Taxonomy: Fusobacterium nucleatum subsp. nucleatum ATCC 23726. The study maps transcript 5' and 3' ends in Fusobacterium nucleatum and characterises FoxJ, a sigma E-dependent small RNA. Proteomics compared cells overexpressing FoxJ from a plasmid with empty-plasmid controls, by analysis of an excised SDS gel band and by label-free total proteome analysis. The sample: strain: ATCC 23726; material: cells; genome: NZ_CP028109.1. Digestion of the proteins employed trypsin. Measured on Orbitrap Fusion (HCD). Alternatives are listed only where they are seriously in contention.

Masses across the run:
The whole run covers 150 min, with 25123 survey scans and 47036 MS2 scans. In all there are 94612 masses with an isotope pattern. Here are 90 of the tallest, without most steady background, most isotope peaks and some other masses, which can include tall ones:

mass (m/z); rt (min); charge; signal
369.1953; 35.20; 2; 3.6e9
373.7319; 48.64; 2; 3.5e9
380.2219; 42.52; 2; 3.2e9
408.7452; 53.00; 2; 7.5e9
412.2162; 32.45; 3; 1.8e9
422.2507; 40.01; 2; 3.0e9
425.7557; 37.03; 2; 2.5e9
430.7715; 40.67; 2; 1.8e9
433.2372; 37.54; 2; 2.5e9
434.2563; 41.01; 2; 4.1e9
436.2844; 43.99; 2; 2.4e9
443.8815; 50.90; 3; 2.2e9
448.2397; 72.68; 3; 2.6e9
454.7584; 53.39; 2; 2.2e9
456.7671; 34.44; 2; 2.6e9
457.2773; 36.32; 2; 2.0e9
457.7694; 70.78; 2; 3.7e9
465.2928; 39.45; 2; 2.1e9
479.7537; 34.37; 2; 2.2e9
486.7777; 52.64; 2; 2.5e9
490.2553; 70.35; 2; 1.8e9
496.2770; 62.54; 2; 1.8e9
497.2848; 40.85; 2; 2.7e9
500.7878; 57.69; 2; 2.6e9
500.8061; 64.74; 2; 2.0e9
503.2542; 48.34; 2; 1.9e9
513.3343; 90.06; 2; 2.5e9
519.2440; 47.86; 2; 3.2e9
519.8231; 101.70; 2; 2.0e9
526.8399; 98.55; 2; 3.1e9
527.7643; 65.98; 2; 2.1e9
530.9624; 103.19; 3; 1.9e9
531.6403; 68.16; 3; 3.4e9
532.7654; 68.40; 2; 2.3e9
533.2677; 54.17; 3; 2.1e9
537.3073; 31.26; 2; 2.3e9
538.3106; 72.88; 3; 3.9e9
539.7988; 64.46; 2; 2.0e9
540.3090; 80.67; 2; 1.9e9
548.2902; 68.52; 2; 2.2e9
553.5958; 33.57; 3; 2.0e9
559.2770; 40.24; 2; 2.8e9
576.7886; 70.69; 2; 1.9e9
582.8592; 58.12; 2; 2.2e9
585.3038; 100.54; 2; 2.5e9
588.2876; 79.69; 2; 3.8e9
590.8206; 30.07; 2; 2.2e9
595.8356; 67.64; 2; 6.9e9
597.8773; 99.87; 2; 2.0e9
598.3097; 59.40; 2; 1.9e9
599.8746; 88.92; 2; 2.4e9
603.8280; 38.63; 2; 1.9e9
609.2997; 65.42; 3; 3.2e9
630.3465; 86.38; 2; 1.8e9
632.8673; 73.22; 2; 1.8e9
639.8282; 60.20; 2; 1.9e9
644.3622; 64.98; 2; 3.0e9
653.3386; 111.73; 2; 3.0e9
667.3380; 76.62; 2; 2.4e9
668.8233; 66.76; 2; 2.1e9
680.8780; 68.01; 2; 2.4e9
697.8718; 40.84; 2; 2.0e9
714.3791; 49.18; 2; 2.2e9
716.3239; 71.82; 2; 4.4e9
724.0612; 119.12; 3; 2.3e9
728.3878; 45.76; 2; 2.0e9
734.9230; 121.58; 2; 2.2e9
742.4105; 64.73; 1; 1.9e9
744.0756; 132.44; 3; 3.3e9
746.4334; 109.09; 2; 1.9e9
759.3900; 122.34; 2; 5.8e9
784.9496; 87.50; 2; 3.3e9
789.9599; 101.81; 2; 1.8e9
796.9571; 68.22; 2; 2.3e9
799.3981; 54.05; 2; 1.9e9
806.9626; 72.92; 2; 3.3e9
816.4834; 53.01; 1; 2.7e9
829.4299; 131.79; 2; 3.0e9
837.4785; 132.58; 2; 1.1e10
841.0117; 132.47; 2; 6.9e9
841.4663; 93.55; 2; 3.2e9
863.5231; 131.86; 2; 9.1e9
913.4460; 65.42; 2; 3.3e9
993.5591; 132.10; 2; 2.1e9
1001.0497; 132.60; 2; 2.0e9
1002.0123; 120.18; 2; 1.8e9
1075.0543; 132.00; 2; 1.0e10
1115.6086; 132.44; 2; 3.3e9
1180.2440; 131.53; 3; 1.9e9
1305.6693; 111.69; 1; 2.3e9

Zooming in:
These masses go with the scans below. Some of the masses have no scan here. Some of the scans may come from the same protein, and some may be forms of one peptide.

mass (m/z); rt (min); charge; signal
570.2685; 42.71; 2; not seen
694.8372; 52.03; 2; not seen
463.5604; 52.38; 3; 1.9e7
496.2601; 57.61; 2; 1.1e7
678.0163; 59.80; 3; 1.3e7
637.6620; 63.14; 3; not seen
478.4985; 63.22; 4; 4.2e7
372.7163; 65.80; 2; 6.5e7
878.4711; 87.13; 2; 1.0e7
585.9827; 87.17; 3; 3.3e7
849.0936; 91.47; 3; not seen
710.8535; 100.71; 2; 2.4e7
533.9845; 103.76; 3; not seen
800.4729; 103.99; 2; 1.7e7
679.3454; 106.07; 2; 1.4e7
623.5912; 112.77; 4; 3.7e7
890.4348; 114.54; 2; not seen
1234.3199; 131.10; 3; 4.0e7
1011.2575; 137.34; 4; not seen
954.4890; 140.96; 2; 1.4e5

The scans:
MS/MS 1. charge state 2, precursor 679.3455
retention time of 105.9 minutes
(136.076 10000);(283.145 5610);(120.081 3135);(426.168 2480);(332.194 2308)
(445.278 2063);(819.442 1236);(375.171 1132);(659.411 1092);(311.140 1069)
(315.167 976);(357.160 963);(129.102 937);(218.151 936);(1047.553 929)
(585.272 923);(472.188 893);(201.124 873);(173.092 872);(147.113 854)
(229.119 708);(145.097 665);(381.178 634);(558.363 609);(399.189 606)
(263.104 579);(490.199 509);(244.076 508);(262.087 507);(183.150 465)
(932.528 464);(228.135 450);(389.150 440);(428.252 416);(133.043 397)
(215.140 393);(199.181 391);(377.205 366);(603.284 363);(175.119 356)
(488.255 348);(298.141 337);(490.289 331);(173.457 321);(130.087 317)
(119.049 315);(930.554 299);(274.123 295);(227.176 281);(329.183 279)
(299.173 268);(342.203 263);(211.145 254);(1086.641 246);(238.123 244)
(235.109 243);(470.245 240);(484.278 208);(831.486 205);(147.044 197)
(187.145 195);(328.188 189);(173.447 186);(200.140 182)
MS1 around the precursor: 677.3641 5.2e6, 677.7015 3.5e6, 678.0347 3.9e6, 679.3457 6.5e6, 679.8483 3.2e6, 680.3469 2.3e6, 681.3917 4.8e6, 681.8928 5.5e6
ID: YFDLC[+57.0215]TIINAK
Assignment confidence: high
Fragment assignments:
imm. F	120.081
y1-H2O	129.102
y1-NH3	130.087
imm. C(cam)	133.043
imm. Y	136.076
y1	147.113
internal TI-CO	187.145
internal II-CO	199.181
y2-H2O	200.140
y2-NH3	201.124
internal TI	215.140
y2	218.151
internal II	227.176
internal IN	228.135
internal DL	229.119
internal FD-CO	235.109
internal C[+57.0215]T-H2O	244.076
internal C[+57.0215]T	262.087
internal FD	263.104
internal LC[+57.0215]	274.123
a2	283.145
internal INA	299.173
b2	311.140
y3-NH3	315.167
y3	332.194
internal LC[+57.0215]T-H2O	357.160
internal LC[+57.0215]T	375.171
internal DLC[+57.0215]	389.150
b3	426.168
y4-NH3	428.252
y4	445.278
internal LC[+57.0215]TI	488.255
internal DLC[+57.0215]T	490.199
y5	558.363
y6	659.411
y7	819.442
y8	932.528
y9	1047.553

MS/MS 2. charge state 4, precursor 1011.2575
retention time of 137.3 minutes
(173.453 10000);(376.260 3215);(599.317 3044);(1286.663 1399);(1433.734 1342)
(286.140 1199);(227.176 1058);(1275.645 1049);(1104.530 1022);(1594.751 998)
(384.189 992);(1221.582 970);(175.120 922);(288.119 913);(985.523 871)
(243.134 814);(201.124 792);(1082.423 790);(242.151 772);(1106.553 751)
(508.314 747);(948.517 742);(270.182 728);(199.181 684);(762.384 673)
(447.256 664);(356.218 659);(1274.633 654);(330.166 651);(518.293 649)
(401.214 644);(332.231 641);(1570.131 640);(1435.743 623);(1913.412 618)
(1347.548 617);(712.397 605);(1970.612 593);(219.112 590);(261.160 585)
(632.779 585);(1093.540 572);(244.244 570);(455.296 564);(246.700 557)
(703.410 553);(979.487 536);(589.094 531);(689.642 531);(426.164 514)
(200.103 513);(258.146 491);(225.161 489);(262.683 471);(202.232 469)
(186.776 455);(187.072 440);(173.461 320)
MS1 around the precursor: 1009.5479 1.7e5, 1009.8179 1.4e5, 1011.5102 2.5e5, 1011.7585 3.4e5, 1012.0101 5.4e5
ID: no peptide assigned

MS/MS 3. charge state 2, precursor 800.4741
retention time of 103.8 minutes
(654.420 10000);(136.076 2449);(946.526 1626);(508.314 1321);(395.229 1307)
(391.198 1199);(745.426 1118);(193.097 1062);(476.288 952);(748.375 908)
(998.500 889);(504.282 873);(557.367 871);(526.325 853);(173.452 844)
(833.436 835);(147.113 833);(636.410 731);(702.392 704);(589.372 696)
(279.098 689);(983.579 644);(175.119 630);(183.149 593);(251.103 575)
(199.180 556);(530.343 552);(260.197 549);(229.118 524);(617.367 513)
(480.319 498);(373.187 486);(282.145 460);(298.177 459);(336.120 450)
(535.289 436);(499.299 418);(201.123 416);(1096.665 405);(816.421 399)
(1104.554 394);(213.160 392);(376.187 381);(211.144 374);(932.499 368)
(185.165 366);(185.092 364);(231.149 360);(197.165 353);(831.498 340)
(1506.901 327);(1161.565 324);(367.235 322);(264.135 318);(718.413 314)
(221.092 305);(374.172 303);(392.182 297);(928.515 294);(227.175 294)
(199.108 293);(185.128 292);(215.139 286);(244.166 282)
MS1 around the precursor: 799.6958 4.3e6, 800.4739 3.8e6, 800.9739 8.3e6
ID: KFDIITLDPPSLIK
Assignment confidence: high
Fragment assignments:
y1	147.113
internal PS	185.092
internal II-CO	199.180
internal SL	201.123
internal IT	215.139
internal II	227.175
internal DI	229.118
y2	260.197
internal PPS-H2O	264.135
internal PPS	282.145
internal PSL	298.177
b3-H2O	373.187
b3-NH3	374.172
internal FDI	376.187
b3	391.198
internal PPSL	395.229
a4	476.288
b4	504.282
internal PPSLI	508.314
y5	557.367
a5	589.372
b5	617.367
y6-H2O	636.410
y6	654.420
b6	718.413
b7	831.498
b8-H2O	928.515
b8	946.526
y9	983.579
y10	1096.665

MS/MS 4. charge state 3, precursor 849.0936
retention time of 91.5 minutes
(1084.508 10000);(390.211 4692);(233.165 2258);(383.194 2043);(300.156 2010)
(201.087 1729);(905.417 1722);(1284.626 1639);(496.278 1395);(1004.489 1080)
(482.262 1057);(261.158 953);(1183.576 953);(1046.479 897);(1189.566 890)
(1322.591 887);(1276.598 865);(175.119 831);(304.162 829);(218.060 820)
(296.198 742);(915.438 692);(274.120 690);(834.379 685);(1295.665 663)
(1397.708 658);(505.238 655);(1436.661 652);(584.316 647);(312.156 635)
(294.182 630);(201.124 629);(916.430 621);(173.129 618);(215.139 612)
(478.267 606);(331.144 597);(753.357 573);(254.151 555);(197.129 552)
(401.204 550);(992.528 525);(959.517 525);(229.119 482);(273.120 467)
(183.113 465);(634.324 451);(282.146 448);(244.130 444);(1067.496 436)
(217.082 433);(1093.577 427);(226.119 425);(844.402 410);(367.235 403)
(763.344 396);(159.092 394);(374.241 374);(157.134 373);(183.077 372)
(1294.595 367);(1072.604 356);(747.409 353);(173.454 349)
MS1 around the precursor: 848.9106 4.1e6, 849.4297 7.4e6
ID: C[+57.0215]GINSALTGNFLTTTGTTIETDKK isolated at M+2
Assignment confidence: low
Also possible: C[+57.0215]GIN[+0.9840]SALTGNFLTTTGTTIETDKK isolated at M+1 (very low); C[+57.0215]GINSALTGN[+0.9840]FLTTTGTTIETDKK isolated at M+1 (very low)
Fragment assignments, taking the likeliest candidate:
b2	218.060
b3	331.144
y9	992.528
y10	1093.577
y12	1295.665

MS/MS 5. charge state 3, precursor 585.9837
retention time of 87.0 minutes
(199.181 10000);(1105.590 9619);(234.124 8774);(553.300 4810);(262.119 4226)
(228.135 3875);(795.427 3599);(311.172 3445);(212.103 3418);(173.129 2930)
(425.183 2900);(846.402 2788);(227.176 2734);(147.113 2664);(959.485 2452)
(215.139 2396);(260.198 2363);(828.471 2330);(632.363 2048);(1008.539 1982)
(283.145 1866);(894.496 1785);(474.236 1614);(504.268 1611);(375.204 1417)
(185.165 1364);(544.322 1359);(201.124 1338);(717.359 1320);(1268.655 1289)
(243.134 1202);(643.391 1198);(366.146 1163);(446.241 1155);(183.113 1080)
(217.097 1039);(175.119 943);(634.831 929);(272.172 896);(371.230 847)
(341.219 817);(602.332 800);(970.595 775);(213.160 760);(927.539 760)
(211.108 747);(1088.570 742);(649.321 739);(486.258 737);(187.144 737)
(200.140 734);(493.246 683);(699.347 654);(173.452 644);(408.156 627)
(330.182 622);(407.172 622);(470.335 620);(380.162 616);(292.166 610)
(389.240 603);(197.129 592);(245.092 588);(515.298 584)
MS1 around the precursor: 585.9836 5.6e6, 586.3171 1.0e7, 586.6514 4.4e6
ID: ILNFYPNVYKDEIK
Assignment confidence: high
Fragment assignments:
y1	147.113
a2	199.181
internal LN-CO	200.140
internal PN	212.103
internal EI-CO	215.139
b2	227.176
internal LN	228.135
internal NF-CO	234.124
internal EI	243.134
y2	260.198
internal NF	262.119
internal YK	292.166
internal PNV	311.172
b3	341.219
y3-H2O	371.230
internal LNF	375.204
y3	389.240
internal NFY	425.183
internal YPNV	474.236
y4-H2O	486.258
y4	504.268
y9 2+	553.300
internal PNVYK	602.332
y5	632.363
y10 2+	634.831
internal PNVYKD	717.359
y6	795.427
y7	894.496
y8	1008.539
y9-NH3	1088.570
y9	1105.590
y10	1268.655

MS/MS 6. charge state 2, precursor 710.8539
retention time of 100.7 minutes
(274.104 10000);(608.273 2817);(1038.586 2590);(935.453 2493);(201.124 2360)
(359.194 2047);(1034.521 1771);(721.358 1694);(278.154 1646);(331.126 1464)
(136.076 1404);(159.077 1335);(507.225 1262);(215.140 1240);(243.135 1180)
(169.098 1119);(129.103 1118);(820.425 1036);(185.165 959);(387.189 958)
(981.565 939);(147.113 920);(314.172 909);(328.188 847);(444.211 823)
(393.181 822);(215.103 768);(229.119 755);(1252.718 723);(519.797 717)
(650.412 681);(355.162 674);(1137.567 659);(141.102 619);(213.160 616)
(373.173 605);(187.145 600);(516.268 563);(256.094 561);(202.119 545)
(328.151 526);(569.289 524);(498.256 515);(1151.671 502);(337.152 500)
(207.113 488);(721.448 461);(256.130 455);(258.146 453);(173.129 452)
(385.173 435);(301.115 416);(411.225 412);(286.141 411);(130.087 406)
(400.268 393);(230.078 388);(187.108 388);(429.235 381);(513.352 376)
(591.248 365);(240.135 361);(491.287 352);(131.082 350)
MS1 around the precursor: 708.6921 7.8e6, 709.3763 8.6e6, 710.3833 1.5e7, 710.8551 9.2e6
ID: TGDIVDVITNDMK
Assignment confidence: high
Fragment assignments:
y1-H2O	129.103
y1-NH3	130.087
a2	131.082
y1	147.113
b2	159.077
internal IV-CO	185.165
internal VD-CO	187.108
internal IT-CO	187.145
internal DI-CO	201.124
internal IV	213.160
internal VD	215.103
internal IT	215.140
internal DI	229.119
internal ND	230.078
b3-H2O	256.094
b3	274.104
y2	278.154
internal GDI	286.141
internal VDV	314.172
internal DIV	328.188
internal TND	331.126
a4	359.194
b4	387.189
y3	393.181
internal DVIT	429.235
internal ITND	444.211
y4	507.225
y5-NH3	591.248
y5	608.273
y6	721.358
y7	820.425
y8	935.453
y9	1034.521

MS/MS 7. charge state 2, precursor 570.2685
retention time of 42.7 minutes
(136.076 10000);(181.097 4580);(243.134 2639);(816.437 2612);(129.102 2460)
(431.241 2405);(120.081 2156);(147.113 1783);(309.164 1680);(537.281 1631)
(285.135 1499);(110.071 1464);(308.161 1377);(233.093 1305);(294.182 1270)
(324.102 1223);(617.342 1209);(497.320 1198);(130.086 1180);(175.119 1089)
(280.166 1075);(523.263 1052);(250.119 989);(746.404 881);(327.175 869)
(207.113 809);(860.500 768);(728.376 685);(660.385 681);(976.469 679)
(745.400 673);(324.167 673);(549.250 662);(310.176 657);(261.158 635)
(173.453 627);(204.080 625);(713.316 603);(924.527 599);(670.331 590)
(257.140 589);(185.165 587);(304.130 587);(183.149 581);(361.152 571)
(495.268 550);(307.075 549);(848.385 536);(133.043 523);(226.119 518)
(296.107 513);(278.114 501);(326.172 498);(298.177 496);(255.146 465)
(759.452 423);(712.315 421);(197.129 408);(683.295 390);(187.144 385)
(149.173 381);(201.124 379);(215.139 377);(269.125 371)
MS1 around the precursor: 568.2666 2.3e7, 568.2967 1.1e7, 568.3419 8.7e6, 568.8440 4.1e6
ID: YC[+57.0215]AQSVHFK
Assignment confidence: high
Fragment assignments:
imm. H	110.071
imm. F	120.081
y1-H2O	129.102
y1-NH3	130.086
imm. C(cam)	133.043
imm. Y	136.076
y1	147.113
y2	294.182
a2	296.107
b2	324.102
internal SVH	324.167
y3	431.241
y5	617.342
y6-NH3	728.376
y6	745.400
y7	816.437
y8	976.469

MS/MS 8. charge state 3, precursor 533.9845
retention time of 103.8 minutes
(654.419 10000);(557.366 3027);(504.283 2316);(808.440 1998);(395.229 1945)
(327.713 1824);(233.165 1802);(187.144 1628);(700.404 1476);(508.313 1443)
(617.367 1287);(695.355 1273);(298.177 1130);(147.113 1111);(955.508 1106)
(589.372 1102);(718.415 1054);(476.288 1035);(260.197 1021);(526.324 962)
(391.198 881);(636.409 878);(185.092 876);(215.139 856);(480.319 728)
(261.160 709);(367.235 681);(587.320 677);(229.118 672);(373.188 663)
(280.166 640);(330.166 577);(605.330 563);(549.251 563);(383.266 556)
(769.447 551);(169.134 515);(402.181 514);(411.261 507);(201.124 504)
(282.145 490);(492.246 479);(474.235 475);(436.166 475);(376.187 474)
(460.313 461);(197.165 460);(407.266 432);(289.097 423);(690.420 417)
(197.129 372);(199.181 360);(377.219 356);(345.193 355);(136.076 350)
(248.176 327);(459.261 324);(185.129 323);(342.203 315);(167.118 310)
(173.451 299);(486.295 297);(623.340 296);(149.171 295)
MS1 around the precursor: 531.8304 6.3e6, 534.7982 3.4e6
The same neutral mass as scan 3, in a different charge state and at about the same time. Recurring here: scan 3's b3, b4, b5, b6, y1, y2, y5 and y6.
ID: KFDIITLDPPSLIK
Assignment confidence: high
Fragment assignments:
y1	147.113
internal PS	185.092
y3 2+	187.144
internal IT-H2O	197.129
internal SL	201.124
internal IT	215.139
internal DI	229.118
a2	248.176
y2	260.197
internal PSL-H2O	280.166
internal PPS	282.145
internal PSL	298.177
y6 2+	327.713
internal TLD	330.166
internal DII	342.203
b3-H2O	373.188
internal FDI	376.187
b3	391.198
internal PPSL	395.229
internal PSLI	411.261
y4	460.313
a4	476.288
b4	504.283
internal PPSLI	508.313
y5	557.366
a5	589.372
b11-H2O 2+	605.330
b5	617.367
y6-H2O	636.409
y6	654.419
a6	690.420
b6-H2O	700.404
b6	718.415
y7	769.447

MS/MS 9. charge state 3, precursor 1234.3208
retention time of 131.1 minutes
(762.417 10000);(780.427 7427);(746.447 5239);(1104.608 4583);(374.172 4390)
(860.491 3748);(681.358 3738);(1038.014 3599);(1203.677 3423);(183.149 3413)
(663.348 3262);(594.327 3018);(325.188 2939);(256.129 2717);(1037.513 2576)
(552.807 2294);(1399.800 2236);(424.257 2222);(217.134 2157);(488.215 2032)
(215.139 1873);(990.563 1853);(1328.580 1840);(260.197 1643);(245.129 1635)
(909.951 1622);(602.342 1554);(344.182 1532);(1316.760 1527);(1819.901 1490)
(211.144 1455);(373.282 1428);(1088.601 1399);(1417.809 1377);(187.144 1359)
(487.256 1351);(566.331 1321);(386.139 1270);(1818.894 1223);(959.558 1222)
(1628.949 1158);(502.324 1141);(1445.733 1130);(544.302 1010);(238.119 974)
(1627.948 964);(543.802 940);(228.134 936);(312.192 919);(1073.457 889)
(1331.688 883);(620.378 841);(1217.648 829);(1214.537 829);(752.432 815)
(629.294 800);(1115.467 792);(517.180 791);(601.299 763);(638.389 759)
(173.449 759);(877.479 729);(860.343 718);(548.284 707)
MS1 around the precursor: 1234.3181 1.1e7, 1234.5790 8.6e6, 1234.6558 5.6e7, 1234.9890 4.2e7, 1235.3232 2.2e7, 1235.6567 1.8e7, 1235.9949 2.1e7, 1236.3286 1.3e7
ID: TLEIHSVPINVLTPIPGTPFENNEEVNPFEILK
Assignment confidence: high
Fragment assignments:
internal PI-CO	183.149
y3 2+	187.144
internal PI	211.144
b2	215.139
internal PF-CO	217.134
internal IN	228.134
internal PGT-H2O	238.119
internal PF	245.129
internal PGT	256.129
y2	260.197
internal LTP	312.192
internal PIN	325.188
b3	344.182
y3	373.282
internal PFE	374.172
internal VPIN	424.257
internal PFEI	487.256
internal PFEN	488.215
y4	502.324
b10-H2O 2+	543.802
b10-H2O 2+ isotope	544.302
b10 2+	552.807
a5	566.331
b5	594.327
b11 2+	602.342
internal PGTPFE	629.294
internal PINVLT	638.389
b6-H2O	663.348
b6	681.358
y6	746.447
a7	752.432
b7-H2O	762.417
b7	780.427
y7	860.491
b8	877.479
y15 2+	909.951
y8	959.558
b9	990.563
y18 2+	1037.513
y18 2+ isotope	1038.014
y9	1088.601
b10	1104.608
b11	1203.677
y10	1217.648
b12	1316.760
y11	1331.688
b13-H2O	1399.800
b13	1417.809
y12	1445.733
b15	1627.948
b15 isotope	1628.949
y15	1818.894
y15 isotope	1819.901

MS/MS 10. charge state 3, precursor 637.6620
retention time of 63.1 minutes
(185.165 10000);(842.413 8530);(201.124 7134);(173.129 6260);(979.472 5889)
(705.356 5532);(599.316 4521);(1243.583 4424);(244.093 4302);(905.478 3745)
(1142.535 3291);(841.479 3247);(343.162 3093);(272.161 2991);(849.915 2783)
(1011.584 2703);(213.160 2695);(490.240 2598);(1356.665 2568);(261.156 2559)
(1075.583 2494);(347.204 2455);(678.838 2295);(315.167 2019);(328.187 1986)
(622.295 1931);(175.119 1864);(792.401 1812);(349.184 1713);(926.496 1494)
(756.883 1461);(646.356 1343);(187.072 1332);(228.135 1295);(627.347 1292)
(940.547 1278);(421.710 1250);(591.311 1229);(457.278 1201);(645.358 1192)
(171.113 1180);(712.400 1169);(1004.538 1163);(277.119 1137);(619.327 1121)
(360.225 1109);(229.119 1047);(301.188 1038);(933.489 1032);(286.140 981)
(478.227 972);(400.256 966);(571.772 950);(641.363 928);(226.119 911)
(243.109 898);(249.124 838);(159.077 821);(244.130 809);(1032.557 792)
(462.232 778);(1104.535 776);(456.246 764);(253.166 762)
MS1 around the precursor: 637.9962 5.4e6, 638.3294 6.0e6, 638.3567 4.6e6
ID: LVDAGVLTYHHNLESSR
Assignment confidence: high
Fragment assignments:
internal DA-CO	159.077
y1	175.119
a2	185.165
internal DA	187.072
b2	213.160
internal NL	228.135
internal DAG	244.093
internal VDA	286.140
b3	328.187
internal VDAG	343.162
y3	349.184
y7 2+	421.710
b5	456.246
y4	478.227
y8 2+	490.240
y9 2+	571.772
y5	591.311
y10 2+	622.295
y11 2+	678.838
y6	705.356
y13 2+	756.883
y14 2+	792.401
y7	842.413
y15 2+	849.915
y8	979.472
y9	1142.535
y10	1243.583
y11	1356.665
Further peaks fit a co-eluting peptide: TVAVSLTM[+15.9949]GPGVK, charge 2, m/z 638.35; its peaks: b2 201.124, b3 272.161, y4 400.256, y5 457.278, y9 905.478, y11 1075.583

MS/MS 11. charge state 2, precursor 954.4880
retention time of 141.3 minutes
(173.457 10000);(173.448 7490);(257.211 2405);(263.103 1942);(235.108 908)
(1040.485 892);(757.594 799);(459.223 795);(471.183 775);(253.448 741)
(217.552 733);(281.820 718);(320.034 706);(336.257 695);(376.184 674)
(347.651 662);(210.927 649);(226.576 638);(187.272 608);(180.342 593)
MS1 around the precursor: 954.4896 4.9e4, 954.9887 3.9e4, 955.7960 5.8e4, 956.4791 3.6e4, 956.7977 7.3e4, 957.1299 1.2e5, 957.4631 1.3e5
ID: unassigned

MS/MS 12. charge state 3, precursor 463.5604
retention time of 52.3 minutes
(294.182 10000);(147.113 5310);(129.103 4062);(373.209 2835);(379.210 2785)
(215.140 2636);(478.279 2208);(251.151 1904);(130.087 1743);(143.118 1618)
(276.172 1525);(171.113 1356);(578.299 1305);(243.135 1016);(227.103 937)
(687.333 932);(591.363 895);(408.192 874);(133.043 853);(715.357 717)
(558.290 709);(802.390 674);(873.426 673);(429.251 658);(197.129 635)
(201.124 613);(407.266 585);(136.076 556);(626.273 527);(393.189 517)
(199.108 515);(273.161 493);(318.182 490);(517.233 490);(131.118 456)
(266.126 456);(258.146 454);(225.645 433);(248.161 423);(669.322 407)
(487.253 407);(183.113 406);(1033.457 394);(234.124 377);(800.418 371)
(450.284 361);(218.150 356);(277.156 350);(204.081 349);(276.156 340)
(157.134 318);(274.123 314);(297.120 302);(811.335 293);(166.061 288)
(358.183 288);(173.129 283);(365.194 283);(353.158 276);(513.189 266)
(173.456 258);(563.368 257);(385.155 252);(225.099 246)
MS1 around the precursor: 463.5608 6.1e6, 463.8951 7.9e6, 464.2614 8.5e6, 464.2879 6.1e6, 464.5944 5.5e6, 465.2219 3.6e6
ID: LELC[+57.0215]ASHGIC[+57.0215]TK
Assignment confidence: high
Fragment assignments:
y1-H2O	129.103
y1-NH3	130.087
imm. C(cam)	133.043
y1	147.113
a2	215.140
b2	243.135
y2	248.161
internal ASHG	353.158
y6 2+	358.183
y7-NH3 2+	393.189
y3	408.192
y9 2+	517.233
y5	578.299
y6	715.357
y7	802.390
y8	873.426
y9	1033.457
Further peaks fit a co-eluting peptide: IHQVLLEANPEK, charge 3, m/z 464.26; its peaks: b2 251.151, y2 276.156, y3 373.209, b3 379.210, b4 478.279, y4 487.253, y5 558.290, b5 591.363, y6 687.333, y7 800.418

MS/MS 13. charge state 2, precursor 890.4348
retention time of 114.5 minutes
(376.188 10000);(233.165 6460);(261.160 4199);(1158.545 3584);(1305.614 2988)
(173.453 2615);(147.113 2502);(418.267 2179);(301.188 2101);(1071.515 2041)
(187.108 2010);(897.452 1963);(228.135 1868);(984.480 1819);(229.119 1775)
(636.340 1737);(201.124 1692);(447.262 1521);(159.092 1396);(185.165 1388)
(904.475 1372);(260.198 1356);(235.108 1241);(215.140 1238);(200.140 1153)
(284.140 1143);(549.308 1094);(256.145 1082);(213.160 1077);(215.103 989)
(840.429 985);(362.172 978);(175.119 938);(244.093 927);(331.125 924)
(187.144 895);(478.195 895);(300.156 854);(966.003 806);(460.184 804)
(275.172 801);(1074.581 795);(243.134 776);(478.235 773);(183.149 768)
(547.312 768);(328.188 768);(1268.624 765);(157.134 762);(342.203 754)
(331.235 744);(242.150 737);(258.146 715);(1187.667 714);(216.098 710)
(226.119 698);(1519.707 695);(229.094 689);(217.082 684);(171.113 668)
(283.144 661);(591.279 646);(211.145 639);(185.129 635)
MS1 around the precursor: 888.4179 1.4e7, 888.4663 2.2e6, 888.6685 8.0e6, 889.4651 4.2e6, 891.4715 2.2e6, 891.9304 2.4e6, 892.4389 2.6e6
ID: FLDVFSSSGGFSMSALK
Assignment confidence: high
Fragment assignments:
y1	147.113
internal AL-CO	157.134
internal AL	185.129
internal DV-CO	187.108
internal LD-CO	201.124
internal DV	215.103
internal LD	229.119
a2	233.165
internal FS	235.108
y2	260.198
b2	261.160
internal LDV	328.188
y3	331.235
internal DVF	362.172
b3	376.188
y4	418.267
y5	549.308
y6	636.340
y8	840.429
y9	897.452
y10	984.480
y11	1071.515
y12	1158.545
y13	1305.614
y15	1519.707

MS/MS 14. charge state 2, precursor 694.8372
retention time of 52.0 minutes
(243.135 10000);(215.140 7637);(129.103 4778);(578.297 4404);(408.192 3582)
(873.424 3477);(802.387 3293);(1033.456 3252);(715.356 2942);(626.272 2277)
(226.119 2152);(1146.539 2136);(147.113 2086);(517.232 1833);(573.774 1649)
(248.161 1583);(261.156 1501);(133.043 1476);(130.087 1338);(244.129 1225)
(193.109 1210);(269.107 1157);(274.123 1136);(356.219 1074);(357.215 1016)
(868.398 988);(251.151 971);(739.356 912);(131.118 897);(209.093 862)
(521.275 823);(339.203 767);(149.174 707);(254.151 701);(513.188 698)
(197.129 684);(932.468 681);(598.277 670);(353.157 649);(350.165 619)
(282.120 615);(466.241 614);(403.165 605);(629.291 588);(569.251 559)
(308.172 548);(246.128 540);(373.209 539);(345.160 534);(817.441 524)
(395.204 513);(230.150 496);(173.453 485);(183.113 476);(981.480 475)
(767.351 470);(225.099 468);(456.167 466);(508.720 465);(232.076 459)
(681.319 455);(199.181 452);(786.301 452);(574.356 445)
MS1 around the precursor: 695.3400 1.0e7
Same neutral mass as scan 12, at another charge and at about the same time. Recurring here: scan 12's y2, y3, y5, y6, y7, y8, y9 and y9 2+.
ID: LELC[+57.0215]ASHGIC[+57.0215]TK
Assignment confidence: high
Fragment assignments:
y1-H2O	129.103
y1-NH3	130.087
imm. C(cam)	133.043
y1	147.113
a2	215.140
internal SH	225.099
y2-H2O	230.150
internal C[+57.0215]A	232.076
b2	243.135
internal LC[+57.0215]-CO	246.128
y2	248.161
internal LC[+57.0215]	274.123
internal SHG	282.120
internal HGI	308.172
internal LC[+57.0215]A	345.160
internal ASHG	353.157
b3	356.219
internal SHGI	395.204
internal ELC[+57.0215]	403.165
y3	408.192
internal C[+57.0215]ASH	456.167
y9-NH3 2+	508.720
y9 2+	517.232
y4	521.275
y10 2+	573.774
y5	578.297
y11-H2O 2+	629.291
y6	715.356
y7	802.387
b8	868.398
y8	873.424
b9	981.480
y9	1033.456
y10	1146.539

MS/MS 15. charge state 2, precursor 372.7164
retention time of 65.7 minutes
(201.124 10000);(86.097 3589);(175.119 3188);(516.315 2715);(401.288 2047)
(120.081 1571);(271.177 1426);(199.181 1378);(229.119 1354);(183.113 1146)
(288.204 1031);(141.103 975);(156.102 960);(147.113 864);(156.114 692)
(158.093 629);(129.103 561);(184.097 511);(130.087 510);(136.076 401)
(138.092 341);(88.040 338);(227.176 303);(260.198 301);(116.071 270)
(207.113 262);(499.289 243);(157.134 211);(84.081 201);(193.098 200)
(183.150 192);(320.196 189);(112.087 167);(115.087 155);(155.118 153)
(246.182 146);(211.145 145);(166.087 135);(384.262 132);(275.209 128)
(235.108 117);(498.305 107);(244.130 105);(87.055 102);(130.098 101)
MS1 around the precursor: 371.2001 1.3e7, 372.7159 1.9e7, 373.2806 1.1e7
ID: not identified

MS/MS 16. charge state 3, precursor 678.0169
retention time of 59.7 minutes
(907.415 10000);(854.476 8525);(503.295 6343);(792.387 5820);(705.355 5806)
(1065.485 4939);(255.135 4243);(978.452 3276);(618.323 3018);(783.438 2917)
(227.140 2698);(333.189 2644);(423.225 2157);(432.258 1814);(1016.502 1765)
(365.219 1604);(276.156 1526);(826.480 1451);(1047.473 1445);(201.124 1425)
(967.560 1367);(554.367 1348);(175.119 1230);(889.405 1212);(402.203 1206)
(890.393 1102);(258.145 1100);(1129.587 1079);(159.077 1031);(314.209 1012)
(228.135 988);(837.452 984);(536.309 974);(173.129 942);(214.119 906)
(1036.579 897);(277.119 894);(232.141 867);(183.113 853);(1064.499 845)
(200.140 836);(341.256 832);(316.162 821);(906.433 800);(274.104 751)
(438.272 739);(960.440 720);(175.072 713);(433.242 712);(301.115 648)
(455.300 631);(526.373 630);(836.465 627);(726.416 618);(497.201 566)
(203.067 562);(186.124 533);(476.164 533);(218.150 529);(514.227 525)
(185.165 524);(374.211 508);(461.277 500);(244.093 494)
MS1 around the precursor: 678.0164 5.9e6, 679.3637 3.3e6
ID: unknown

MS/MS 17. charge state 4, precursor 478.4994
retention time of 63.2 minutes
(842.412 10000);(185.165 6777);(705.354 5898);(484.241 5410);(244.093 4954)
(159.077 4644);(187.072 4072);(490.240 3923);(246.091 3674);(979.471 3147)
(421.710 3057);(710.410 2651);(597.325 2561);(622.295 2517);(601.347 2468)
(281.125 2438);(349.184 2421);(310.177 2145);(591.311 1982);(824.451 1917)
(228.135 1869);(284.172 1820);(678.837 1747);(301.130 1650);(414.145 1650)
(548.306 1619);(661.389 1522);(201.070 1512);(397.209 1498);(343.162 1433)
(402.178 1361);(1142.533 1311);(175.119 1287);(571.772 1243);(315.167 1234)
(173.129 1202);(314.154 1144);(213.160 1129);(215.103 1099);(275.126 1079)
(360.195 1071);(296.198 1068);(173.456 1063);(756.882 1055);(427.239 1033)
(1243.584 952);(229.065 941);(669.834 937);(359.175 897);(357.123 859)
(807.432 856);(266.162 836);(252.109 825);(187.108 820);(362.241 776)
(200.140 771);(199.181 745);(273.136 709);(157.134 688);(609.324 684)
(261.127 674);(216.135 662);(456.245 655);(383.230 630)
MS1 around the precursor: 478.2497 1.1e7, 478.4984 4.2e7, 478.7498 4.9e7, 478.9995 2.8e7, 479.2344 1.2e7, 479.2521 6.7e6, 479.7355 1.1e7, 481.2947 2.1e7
The same neutral mass as scan 10, at another charge and at about the same time. Recurring here: that scan's y8, y8 2+, y9, y9 2+, y10, y10 2+, y11 2+ and y13 2+.
ID: LVDAGVLTYHHNLESSR
Assignment confidence: high
Fragment assignments:
internal DA-CO	159.077
y1	175.119
a2	185.165
internal DA	187.072
internal VD-CO	187.108
internal NL-CO	200.140
b2	213.160
internal VD	215.103
internal NL	228.135
internal DAG	244.093
internal HN	252.109
internal YH-CO	273.136
internal HH	275.126
internal YH	301.130
b3-H2O	310.177
internal VDAG	343.162
y3	349.184
internal TYH	402.178
y7 2+	421.710
b5	456.245
y8 2+	490.240
y9 2+	571.772
y5	591.311
y10 2+	622.295
y11-H2O 2+	669.834
y11 2+	678.837
y6	705.354
y13 2+	756.882
y7	842.412
y8	979.471
y9	1142.533
y10	1243.584
Further peaks fit a co-eluting peptide: MNLISSYK, charge 2, m/z 478.25; its peaks: b2 246.091, b3 359.175, y3 397.209, y4 484.241, y5 597.325, y6 710.410, y7 824.451

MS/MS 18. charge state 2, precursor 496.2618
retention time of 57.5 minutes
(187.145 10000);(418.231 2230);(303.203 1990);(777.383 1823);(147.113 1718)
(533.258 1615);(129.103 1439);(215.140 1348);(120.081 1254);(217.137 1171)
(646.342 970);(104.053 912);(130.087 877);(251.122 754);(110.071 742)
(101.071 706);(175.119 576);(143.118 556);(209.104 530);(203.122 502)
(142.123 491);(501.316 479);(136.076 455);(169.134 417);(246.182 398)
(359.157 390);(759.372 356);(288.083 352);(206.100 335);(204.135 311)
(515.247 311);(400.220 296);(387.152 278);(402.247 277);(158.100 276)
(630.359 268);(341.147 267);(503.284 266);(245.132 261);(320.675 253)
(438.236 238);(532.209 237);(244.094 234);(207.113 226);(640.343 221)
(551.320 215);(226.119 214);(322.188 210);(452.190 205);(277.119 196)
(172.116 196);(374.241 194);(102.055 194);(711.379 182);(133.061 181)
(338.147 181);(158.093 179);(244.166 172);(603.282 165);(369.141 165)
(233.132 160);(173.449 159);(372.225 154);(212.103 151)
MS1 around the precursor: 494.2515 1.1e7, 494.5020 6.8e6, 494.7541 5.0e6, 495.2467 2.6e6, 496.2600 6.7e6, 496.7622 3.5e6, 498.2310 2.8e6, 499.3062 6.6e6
ID: TIMIDN[+0.9840]GVK
Assignment confidence: high
Fragment assignments:
imm. M	104.053
y1-H2O	129.103
y1-NH3	130.087
y1	147.113
a2	187.145
b2	215.140
internal IM-CO	217.137
internal IM	245.132
y2	246.182
internal DN[+0.9840]G	288.083
y3	303.203
internal DN[+0.9840]GV	387.152
y4-H2O	400.220
y4	418.231
y5-H2O	515.247
y5	533.258
y6	646.342
y7-H2O	759.372
y7	777.383

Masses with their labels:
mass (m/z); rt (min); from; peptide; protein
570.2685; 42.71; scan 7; YC[+57.0215]AQSVHFK; bioB
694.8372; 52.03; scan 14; LELC[+57.0215]ASHGIC[+57.0215]TK; bioB
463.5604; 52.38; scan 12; LELC[+57.0215]ASHGIC[+57.0215]TK; bioB
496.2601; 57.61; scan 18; TIMIDN[+0.9840]GVK; Met-10+ like-protein (D5RAD3)
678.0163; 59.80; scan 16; unlabelled; -
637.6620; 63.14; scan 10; LVDAGVLTYHHNLESSR; bioB
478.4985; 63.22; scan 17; LVDAGVLTYHHNLESSR; bioB
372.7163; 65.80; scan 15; unlabelled; -
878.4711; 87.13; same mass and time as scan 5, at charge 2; ILNFYPNVYKDEIK; Met-10+ like-protein (D5RAD3)
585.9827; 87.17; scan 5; ILNFYPNVYKDEIK; Met-10+ like-protein (D5RAD3)
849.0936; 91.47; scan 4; C[+57.0215]GINSALTGNFLTTTGTTIETDKK isolated at M+2 (only a guess); bioB, if the peptide is right
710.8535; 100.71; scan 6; TGDIVDVITNDMK; Met-10+ like-protein (D5RAD3)
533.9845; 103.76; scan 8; KFDIITLDPPSLIK; Met-10+ like-protein (D5RAD3)
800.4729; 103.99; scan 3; KFDIITLDPPSLIK; Met-10+ like-protein (D5RAD3)
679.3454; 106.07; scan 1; YFDLC[+57.0215]TIINAK; bioB
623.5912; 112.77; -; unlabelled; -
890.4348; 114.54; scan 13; FLDVFSSSGGFSMSALK; Met-10+ like-protein (D5RAD3)
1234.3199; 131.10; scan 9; TLEIHSVPINVLTPIPGTPFENNEEVNPFEILK; a variant or close relative of bioB
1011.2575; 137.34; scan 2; unlabelled; -
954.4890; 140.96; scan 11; unlabelled; -

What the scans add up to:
- Scans 1, 7, 9, 10, 12, 14 and 17: 5 peptides of Biotin synthase (bioB, Q8REU0) or of its close relatives. Scan 4 may belong here too.
- Scans 3, 5, 6, 8, 13 and 18: 5 peptides of Met-10+ like-protein (HMPREF0397_0168, D5RAD3). These scans cover residues 14-27, 35-47, 178-186, 220-236 and 288-301 of its 393 residues.